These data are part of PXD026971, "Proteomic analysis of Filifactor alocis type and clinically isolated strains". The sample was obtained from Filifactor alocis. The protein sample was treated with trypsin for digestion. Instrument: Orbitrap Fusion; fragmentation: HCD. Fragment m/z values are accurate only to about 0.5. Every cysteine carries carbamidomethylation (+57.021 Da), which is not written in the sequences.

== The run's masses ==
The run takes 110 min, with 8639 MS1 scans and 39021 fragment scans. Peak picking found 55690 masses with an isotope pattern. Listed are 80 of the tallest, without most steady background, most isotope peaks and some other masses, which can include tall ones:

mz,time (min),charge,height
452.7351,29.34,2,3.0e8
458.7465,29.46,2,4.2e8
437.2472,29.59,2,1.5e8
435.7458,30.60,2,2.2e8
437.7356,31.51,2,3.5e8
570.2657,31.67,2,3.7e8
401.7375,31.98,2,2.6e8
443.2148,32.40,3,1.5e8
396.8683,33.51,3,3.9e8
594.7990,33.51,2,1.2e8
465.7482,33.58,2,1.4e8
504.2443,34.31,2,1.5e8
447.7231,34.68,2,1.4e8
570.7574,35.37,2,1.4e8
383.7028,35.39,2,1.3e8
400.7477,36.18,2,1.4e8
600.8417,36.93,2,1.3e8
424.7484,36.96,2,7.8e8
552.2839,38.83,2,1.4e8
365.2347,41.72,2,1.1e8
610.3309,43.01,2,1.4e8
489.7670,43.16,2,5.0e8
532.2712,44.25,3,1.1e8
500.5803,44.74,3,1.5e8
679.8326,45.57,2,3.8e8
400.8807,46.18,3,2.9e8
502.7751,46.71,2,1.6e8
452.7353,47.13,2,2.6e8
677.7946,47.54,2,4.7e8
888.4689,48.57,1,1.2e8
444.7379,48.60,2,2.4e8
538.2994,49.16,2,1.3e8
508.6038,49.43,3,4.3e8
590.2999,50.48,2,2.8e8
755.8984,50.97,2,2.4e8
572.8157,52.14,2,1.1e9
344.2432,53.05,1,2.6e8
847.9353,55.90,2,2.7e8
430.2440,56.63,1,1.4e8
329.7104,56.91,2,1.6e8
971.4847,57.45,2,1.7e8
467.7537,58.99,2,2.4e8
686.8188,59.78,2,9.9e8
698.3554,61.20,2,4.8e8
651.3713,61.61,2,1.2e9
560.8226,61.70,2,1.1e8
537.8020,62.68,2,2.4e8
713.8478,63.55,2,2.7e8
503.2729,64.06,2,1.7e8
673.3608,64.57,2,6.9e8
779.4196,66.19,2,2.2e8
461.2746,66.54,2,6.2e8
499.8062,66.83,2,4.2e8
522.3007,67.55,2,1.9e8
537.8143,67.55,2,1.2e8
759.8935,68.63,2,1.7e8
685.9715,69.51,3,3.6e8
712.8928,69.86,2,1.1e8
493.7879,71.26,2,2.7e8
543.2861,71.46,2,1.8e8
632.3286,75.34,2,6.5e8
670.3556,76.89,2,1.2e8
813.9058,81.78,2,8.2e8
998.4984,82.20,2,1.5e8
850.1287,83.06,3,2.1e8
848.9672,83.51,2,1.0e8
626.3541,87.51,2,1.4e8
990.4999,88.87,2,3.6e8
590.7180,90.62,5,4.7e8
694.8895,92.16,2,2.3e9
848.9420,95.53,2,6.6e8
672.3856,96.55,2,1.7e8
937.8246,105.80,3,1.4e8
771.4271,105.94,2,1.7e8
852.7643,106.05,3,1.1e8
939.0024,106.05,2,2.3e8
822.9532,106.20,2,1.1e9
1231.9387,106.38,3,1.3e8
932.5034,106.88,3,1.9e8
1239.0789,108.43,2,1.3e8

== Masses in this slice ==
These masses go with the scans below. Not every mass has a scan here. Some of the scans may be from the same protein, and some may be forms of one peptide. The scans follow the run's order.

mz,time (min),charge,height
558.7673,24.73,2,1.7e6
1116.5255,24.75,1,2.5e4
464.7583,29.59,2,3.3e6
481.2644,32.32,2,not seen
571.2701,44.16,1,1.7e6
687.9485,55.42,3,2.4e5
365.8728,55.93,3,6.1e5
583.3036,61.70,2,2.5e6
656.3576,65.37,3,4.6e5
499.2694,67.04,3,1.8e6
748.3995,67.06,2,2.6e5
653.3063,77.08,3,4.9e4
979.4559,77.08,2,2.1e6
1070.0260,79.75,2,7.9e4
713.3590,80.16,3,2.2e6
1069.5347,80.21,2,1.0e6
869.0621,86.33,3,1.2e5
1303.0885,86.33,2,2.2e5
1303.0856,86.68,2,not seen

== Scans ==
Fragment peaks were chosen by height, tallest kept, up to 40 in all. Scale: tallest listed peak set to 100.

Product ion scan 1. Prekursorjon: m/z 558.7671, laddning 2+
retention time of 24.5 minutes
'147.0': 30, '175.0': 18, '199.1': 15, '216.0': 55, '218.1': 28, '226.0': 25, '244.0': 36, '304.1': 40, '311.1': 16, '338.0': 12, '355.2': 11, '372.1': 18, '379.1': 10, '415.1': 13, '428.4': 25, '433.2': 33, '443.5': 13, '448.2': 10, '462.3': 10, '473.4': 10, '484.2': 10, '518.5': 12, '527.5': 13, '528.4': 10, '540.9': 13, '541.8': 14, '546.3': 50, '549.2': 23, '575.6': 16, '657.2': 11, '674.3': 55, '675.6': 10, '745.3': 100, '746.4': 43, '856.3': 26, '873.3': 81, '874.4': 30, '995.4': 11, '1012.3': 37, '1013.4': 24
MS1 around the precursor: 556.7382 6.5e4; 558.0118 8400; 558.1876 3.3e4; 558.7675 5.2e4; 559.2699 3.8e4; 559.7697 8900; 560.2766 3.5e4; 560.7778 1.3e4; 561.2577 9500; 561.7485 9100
Possible identities:
1) NEQAQLEER (99%)
Peak labels: 745.3 [y6], 873.3 [y7], 216.0 [a2], 674.3 [y5], 546.3 [y4], 746.4 [y6+i], 304.1 [y2], 244.0 [b2], 433.2 [y3], 874.4 [y7+i], 226.0 [b2-18], 372.1 [b3], 175.0 [y1], 415.1 [y3-18 or a4]

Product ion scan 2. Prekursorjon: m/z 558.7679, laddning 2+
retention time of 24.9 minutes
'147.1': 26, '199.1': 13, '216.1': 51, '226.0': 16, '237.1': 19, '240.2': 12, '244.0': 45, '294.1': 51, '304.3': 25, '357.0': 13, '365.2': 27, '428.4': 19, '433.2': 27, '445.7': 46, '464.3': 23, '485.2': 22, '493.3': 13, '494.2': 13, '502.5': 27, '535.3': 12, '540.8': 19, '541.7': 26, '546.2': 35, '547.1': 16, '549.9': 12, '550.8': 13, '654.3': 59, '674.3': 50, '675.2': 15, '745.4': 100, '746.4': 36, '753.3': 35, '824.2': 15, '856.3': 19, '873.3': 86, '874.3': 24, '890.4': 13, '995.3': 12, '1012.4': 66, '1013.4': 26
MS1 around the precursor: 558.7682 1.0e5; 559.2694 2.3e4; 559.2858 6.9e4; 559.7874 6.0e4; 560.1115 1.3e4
The same precursor as scan 1 and at about the same time. Recurring here: that scan's b2, y2, y3, y4, y5, y6 and y7.
Possible identities:
1) NEQAQLEER (99%)
Peak labels: 745.4 [y6], 873.3 [y7], 216.1 [a2], 674.3 [y5], 244.0 [b2], 746.4 [y6+i], 546.2 [y4], 433.2 [y3], 304.3 [y2], 874.3 [y7+i], 428.4 [y7-18(2+)], 856.3 [y7-17], 547.1 [y4+i], 226.0 [b2-18], 675.2 [y5+i], 549.9 [precursor-18(2+)]

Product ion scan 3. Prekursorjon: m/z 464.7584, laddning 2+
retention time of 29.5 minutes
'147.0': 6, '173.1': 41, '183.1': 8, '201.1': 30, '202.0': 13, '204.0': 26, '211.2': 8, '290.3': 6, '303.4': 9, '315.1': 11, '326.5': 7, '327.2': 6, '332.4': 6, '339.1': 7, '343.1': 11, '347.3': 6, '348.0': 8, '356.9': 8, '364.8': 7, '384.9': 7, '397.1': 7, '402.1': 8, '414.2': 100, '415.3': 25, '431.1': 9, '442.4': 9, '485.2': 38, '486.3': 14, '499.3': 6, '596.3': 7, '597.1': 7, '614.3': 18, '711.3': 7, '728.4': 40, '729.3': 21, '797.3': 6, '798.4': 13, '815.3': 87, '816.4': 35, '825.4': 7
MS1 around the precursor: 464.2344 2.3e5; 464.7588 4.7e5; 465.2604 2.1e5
Possible identities:
1) ISNEAPIGK (99%)
Peak labels: 414.2 [y4], 815.3 [y8], 173.1 [a2], 728.4 [y7], 485.2 [y5], 816.4 [y8+i], 201.1 [b2], 204.0 [y2], 415.3 [y4+i], 729.3 [y7+i], 614.3 [y6], 486.3 [y5+i], 798.4 [y8-17], 315.1 [b3], 183.1 [b2-18], 364.8 [y7(2+)], 397.1 [y4-17], 711.3 [y7-17], 596.3 [y6-18], 797.3 [y8-18], 147.0 [y1]

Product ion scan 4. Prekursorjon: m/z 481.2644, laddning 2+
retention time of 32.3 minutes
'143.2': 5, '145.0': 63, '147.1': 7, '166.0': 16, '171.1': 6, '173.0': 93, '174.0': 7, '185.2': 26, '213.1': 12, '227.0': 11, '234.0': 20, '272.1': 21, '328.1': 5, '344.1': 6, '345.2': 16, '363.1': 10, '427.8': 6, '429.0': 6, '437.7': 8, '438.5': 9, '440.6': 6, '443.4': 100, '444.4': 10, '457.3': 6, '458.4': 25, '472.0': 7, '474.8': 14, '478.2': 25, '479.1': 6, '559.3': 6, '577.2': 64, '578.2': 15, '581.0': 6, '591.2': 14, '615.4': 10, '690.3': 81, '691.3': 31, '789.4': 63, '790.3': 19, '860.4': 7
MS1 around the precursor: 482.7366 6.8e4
Possible identities:
1) TAVIVDESK (99%)
Peak labels: 173.0 [b2], 690.3 [y6], 577.2 [y5], 145.0 [a2], 789.4 [y7], 691.3 [y6+i], 478.2 [y4], 272.1 [b3], 234.0 [y2], 790.3 [y7+i], 578.2 [y5+i], 363.1 [y3], 860.4 [y8], 147.1 [y1], 559.3 [y5-18], 479.1 [y4+i]

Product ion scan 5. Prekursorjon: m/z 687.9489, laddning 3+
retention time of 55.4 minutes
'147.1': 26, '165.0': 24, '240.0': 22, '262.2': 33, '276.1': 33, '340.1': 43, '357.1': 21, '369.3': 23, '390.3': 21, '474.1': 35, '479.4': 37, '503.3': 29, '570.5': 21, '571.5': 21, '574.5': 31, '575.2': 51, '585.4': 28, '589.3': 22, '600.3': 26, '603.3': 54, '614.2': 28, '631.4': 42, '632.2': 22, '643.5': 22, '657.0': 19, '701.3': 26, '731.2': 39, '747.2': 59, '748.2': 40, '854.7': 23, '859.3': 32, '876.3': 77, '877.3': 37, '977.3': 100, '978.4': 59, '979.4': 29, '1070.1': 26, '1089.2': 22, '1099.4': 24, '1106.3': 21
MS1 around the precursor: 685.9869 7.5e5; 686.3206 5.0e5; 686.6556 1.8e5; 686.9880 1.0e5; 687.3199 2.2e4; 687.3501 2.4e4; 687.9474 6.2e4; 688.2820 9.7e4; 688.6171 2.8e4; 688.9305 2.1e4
Possible identities: no peptide assigned

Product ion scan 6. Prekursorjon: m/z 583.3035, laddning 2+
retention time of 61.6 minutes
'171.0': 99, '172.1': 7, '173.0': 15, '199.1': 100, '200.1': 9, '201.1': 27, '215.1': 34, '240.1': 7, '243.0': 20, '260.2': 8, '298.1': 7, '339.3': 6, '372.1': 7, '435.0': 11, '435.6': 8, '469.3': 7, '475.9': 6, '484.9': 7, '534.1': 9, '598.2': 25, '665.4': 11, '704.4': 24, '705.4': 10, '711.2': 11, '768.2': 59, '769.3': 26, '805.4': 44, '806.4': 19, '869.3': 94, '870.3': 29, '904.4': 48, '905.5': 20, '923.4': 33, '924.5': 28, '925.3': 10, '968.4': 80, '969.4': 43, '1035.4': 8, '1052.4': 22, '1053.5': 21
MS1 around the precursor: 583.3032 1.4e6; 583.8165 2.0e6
Possible identities:
1) IEEELEYLK (90%)
Peak labels: 215.1 [a2], 923.4 [y7], 1052.4 [y8], 243.0 [b2], 665.4 [y5], 534.1 [y4-18], 1035.4 [y8-17], 260.2 [y2], 372.1 [b3]

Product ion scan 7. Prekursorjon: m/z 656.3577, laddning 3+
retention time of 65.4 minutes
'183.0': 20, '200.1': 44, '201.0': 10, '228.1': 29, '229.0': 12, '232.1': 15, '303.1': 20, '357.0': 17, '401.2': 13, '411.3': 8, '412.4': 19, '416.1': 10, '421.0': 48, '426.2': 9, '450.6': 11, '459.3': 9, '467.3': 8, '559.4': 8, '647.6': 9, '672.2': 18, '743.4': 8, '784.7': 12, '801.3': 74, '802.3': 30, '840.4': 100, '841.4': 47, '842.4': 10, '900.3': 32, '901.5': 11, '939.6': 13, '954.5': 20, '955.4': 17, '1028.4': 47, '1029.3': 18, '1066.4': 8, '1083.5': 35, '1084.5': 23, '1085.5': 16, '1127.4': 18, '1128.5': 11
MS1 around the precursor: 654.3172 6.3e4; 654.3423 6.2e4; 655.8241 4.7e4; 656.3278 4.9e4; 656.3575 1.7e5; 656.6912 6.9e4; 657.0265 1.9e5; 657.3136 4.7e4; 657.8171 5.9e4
Possible identities:
1) REGESIEVQVPNGVVNIK (90%)
Peak labels: 840.4 [y8], 801.3 [b7], 421.0 [y8(2+)], 1028.4 [b9], 900.3 [b8], 802.3 [b7+i], 1029.3 [b9+i], 1127.4 [b10], 672.2 [b6], 939.6 [y9], 401.2 [b7(2+)], 450.6 [b8(2+)], 1128.5 [b10+i], 743.4 [y7]

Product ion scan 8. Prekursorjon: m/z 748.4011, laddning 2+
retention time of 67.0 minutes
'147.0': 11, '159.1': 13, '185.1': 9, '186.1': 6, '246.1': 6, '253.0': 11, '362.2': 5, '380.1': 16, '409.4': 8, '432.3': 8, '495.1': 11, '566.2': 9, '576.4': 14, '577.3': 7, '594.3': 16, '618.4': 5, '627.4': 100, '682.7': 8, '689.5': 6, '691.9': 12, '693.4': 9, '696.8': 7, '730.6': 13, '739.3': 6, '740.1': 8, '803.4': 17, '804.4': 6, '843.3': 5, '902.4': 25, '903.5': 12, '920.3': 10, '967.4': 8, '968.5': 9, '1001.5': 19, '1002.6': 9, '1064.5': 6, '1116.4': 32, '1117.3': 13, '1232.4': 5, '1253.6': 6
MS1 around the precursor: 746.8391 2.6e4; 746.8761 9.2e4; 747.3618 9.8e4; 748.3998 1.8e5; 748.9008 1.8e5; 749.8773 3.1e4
Possible identities:
1) LEHDVVNIGSWVK (99%)
Peak labels: 627.4 [y11(2+)], 1116.4 [y10], 902.4 [y8 or b8-18], 1001.5 [y9], 803.4 [y7], 594.3 [b5], 380.1 [b3], 576.4 [y5 or b5-18], 159.1 [immonium W], 1117.3 [y10+i], 691.9 [y12(2+)], 147.0 [y1], 495.1 [b4], 920.3 [b8], 566.2 [a5], 693.4 [b6], 1002.6 [y9+i], 432.3 [y3], 682.7 [y12-18(2+)], 1064.5 [b10], 246.1 [y2], 804.4 [y7+i], 689.5 [y6], 739.3 [precursor-18(2+)], 1253.6 [y11], 618.4 [y11-18(2+)], 1232.4 [b11-18], 362.2 [b3-18]

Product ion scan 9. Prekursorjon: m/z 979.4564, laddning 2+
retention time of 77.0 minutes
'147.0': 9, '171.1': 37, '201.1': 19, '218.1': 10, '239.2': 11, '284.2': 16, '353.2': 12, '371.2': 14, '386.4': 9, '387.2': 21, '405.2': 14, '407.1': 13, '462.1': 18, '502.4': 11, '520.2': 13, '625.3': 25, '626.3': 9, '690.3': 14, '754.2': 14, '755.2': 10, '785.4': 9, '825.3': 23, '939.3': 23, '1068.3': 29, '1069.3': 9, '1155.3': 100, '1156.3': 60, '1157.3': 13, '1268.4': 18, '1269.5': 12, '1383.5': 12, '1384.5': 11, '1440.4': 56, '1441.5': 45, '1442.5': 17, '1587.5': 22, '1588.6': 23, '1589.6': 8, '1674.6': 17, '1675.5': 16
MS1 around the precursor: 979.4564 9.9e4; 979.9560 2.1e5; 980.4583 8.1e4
Possible identities:
1) VALSFGDISENAEYDEAK (99%)
Peak labels: 1155.3 [y10], 1156.3 [y10+i], 1440.4 [y13], 1441.5 [y13+i], 171.1 [b2], 1068.3 [y9], 625.3 [y5], 939.3 [y8], 825.3 [y7], 1588.6 [y14+i], 1587.5 [y14], 201.1 [y2-17], 1268.4 [y11], 462.1 [y4], 1674.6 [y15], 1675.5 [y15+i], 284.2 [b3], 371.2 [b4], 754.2 [y6], 690.3 [b7], 1383.5 [y12], 1269.5 [y11+i], 353.2 [b4-18], 1384.5 [y12+i], 218.1 [y2], 147.0 [y1], 785.4 [b8-18], 1069.3 [y9+i], 626.3 [y5+i]

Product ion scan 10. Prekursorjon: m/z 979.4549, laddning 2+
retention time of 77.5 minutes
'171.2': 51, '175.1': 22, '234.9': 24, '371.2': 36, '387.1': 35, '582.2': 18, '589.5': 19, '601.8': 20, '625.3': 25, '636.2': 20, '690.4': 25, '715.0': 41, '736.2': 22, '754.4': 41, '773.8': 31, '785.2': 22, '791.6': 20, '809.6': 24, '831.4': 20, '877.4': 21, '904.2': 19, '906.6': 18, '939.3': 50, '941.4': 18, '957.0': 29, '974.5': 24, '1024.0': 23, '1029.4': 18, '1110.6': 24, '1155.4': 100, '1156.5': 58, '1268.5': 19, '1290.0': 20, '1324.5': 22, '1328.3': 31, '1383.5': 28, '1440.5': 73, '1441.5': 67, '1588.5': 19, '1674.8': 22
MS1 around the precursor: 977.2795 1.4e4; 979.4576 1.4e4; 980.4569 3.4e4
Same precursor as scan 9. Shared peaks include scan 9's y5, y6, y8, y10, y11, y12, y13 and y15.
Possible identities:
1) VALSFGDISENAEYDEAK (99%)
Peak labels: 1155.4 [y10], 1440.5 [y13], 1441.5 [y13+i], 1156.5 [y10+i], 171.2 [b2], 939.3 [y8], 754.4 [y6], 371.2 [b4], 1383.5 [y12], 690.4 [b7], 625.3 [y5], 1674.8 [y15], 736.2 [y6-18], 785.2 [b8-18 or y14-18(2+)], 1268.5 [y11]

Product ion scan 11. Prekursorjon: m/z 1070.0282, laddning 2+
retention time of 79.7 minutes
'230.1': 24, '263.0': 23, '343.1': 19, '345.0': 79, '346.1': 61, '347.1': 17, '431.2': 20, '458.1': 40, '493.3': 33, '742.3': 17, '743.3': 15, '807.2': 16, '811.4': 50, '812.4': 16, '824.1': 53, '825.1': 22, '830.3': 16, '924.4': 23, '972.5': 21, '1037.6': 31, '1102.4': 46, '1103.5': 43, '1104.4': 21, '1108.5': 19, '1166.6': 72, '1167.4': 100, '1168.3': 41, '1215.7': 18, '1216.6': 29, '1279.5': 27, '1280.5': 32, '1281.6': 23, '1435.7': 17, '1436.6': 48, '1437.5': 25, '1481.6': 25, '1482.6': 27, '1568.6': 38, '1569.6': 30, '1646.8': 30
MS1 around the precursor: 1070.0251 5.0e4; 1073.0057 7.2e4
Possible identities:
1) TQDILSN(deam)EEALITQSGYQK (95%)
Peak labels: 345.0 [b3], 811.4 [y7], 1102.4 [b10], 458.1 [b4], 1568.6 [y14], 1037.6 [y9], 1569.6 [y14+i], 1482.6 [y13+i], 1481.6 [y13], 230.1 [b2], 924.4 [y8], 1108.5 [y10], 812.4 [y7+i]

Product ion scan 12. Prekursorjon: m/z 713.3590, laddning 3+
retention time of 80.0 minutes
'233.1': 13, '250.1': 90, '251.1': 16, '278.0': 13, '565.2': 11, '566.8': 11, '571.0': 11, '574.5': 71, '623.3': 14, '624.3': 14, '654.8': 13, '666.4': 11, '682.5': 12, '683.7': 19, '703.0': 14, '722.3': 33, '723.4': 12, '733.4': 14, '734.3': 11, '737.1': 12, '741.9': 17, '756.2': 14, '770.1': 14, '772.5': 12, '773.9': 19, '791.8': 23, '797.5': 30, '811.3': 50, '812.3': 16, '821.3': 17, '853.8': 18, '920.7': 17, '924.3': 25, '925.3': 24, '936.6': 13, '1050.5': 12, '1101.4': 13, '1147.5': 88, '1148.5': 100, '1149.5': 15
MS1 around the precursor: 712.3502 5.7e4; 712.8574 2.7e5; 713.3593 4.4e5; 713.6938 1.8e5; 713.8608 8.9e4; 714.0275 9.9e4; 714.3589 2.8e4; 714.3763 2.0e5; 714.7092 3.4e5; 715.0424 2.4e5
Possible identities:
1) TQDILSNEEALITQSGYQK (90%)
Peak labels: 811.3 [y7], 924.3 [y8], 683.7 [y12(2+)], 812.3 [y7+i], 770.1 [b14-18(2+)], 1101.4 [b10], 772.5 [b7], 565.2 [y5-17]

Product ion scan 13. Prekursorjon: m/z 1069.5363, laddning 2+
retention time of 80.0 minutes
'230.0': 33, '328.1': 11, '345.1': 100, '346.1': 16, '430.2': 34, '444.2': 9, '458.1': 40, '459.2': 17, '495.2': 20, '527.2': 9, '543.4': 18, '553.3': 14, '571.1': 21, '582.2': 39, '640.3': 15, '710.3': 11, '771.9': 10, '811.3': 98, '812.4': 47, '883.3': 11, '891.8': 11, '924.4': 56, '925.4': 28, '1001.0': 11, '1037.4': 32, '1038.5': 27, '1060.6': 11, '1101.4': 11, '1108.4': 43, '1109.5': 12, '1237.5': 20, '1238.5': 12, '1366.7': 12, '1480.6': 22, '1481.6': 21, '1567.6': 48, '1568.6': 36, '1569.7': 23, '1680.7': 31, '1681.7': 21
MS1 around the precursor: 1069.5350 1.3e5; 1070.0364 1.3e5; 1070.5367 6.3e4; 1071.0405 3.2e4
The same neutral mass as scan 12, at another charge and at about the same time. The peaks in common include scan 12's b10, y7 and y8.
Possible identities:
1) TQDILSNEEALITQSGYQK (99%)
Peak labels: 345.1 [b3], 811.3 [y7], 924.4 [y8], 1567.6 [y14], 812.4 [y7+i], 1108.4 [y10], 458.1 [b4], 582.2 [y5], 1568.6 [y14+i], 230.0 [b2], 1037.4 [y9], 1680.7 [y15], 925.4 [y8+i], 1480.6 [y13], 571.1 [b5], 1681.7 [y15+i], 1481.6 [y13+i], 1237.5 [y11], 495.2 [y4], 543.4 [a5], 459.2 [b4+i], 640.3 [b6-18], 553.3 [b5-18], 1366.7 [y12], 1238.5 [y11+i], 1109.5 [y10+i], 883.3 [b8-18], 1060.6 [precursor-18(2+)], 710.3 [y6], 1101.4 [b10], 328.1 [b3-17]

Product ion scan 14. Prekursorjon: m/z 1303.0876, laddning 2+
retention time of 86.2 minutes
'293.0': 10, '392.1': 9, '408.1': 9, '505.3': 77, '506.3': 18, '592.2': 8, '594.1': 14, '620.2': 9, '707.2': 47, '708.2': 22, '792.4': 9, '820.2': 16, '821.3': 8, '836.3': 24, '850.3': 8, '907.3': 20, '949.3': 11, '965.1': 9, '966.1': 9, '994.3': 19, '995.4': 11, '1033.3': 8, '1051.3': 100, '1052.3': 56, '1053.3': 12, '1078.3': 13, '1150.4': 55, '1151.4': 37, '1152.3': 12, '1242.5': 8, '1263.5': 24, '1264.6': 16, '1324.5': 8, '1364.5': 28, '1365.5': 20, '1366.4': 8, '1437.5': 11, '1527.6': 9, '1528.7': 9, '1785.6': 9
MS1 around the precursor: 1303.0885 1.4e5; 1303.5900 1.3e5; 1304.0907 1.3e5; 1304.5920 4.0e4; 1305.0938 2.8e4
Possible identities:
1) LDYEGEIEEYTIVGSAESDPSSSK (99%)
Peak labels: 1051.3 [y11], 505.3 [y5], 1052.3 [y11+i], 1150.4 [y12], 707.2 [y7 or b6], 1151.4 [y12+i], 1364.5 [y14], 836.3 [y8], 1263.5 [y13], 1365.5 [y14+i], 907.3 [y9], 994.3 [y10], 506.3 [y5+i], 820.2 [b7], 1264.6 [y13+i], 1078.3 [b9], 949.3 [b8], 995.4 [y10+i], 1437.5 [b12-18], 1527.6 [y15], 620.2 [y6], 1528.7 [y15+i], 1785.6 [y17], 392.1 [b3], 408.1 [y4], 1033.3 [y11-18], 821.3 [b7+i], 1324.5 [b11-18]

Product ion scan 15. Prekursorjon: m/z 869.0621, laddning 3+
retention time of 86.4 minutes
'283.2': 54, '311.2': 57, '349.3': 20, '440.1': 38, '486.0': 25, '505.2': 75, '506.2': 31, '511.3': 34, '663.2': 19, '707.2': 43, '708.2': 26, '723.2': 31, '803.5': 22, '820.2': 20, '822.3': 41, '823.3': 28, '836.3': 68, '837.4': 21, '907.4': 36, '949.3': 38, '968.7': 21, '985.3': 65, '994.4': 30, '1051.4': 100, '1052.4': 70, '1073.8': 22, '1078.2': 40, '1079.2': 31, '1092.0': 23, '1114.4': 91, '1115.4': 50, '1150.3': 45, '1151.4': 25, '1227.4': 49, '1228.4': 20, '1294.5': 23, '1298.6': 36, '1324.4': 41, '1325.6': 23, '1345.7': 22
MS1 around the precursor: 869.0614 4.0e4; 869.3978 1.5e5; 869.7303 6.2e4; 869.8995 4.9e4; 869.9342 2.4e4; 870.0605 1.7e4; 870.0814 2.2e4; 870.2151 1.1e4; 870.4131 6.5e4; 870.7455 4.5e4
The same neutral mass as scan 14, at another charge and at about the same time. Recurring here: scan 14's b8, b9, y5, y8, y9, y10, y11 and y12.
Possible identities:
1) LDYEGEIEEYTIVGSAESDPSSSK (90%)
Peak labels: 1051.4 [y11], 505.2 [y5], 1052.4 [y11+i], 836.3 [y8], 1150.3 [y12], 707.2 [y7 or b6], 1078.2 [b9], 949.3 [b8], 907.4 [y9], 1079.2 [b9+i], 506.2 [y5+i], 994.4 [y10], 1151.4 [y12+i], 837.4 [y8+i], 820.2 [b7]

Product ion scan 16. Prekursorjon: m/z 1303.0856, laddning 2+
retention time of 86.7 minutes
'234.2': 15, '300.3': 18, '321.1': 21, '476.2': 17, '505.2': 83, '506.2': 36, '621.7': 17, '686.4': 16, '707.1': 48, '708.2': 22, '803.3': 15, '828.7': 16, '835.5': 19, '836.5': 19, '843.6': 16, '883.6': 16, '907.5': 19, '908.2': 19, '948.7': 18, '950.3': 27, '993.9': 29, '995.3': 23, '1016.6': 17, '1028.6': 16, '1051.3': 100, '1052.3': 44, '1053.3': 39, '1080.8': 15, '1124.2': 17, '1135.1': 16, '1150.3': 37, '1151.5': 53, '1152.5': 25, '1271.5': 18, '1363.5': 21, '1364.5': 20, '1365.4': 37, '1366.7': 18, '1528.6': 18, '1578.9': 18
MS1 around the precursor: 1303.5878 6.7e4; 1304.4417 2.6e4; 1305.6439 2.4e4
Same precursor as scan 14 and at about the same time. Recurring here: scan 14's y5, y8, y9, y11 and y12.
Possible identities:
1) LDYEGEIEEYTIVGSAESDPSSSK (90%)
Peak labels: 1051.3 [y11], 505.2 [y5], 707.1 [y7 or b6], 1052.3 [y11+i], 1150.3 [y12], 506.2 [y5+i], 950.3 [y18(2+)], 321.1 [y3], 836.5 [y8], 907.5 [y9], 828.7 [y16(2+)], 234.2 [y2]

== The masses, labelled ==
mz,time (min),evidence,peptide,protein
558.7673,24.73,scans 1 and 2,NEQAQLEER,greA
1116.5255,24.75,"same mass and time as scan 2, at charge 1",NEQAQLEER,greA
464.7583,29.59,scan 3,ISNEAPIGK,greA
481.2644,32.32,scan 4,TAVIVDESK,greA
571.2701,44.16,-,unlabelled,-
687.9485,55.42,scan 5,unlabelled,-
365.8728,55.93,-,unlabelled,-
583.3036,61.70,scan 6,IEEELEYLK,greA
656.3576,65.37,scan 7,REGESIEVQVPNGVVNIK,greA
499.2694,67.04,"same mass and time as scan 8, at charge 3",LEHDVVNIGSWVK,greA
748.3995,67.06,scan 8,LEHDVVNIGSWVK,greA
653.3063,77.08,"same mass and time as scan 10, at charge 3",VALSFGDISENAEYDEAK,greA
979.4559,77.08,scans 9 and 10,VALSFGDISENAEYDEAK,greA
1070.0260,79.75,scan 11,TQDILSN(deam)EEALITQSGYQK,greA
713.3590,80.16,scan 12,TQDILSNEEALITQSGYQK,greA
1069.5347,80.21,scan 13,TQDILSNEEALITQSGYQK,greA
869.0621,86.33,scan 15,LDYEGEIEEYTIVGSAESDPSSSK,greA
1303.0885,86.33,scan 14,LDYEGEIEEYTIVGSAESDPSSSK,greA
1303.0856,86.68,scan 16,LDYEGEIEEYTIVGSAESDPSSSK,greA

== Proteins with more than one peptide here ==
- Scans 1, 2, 3, 4, 6, 7, 8, 9, 10, 11, 12, 13, 14, 15 and 16: 9 peptides of Transcription elongation factor GreA (greA, D6GRE1). These scans cover residues 2-29, 42-68, 78-132 and 138-155 of its 161 residues.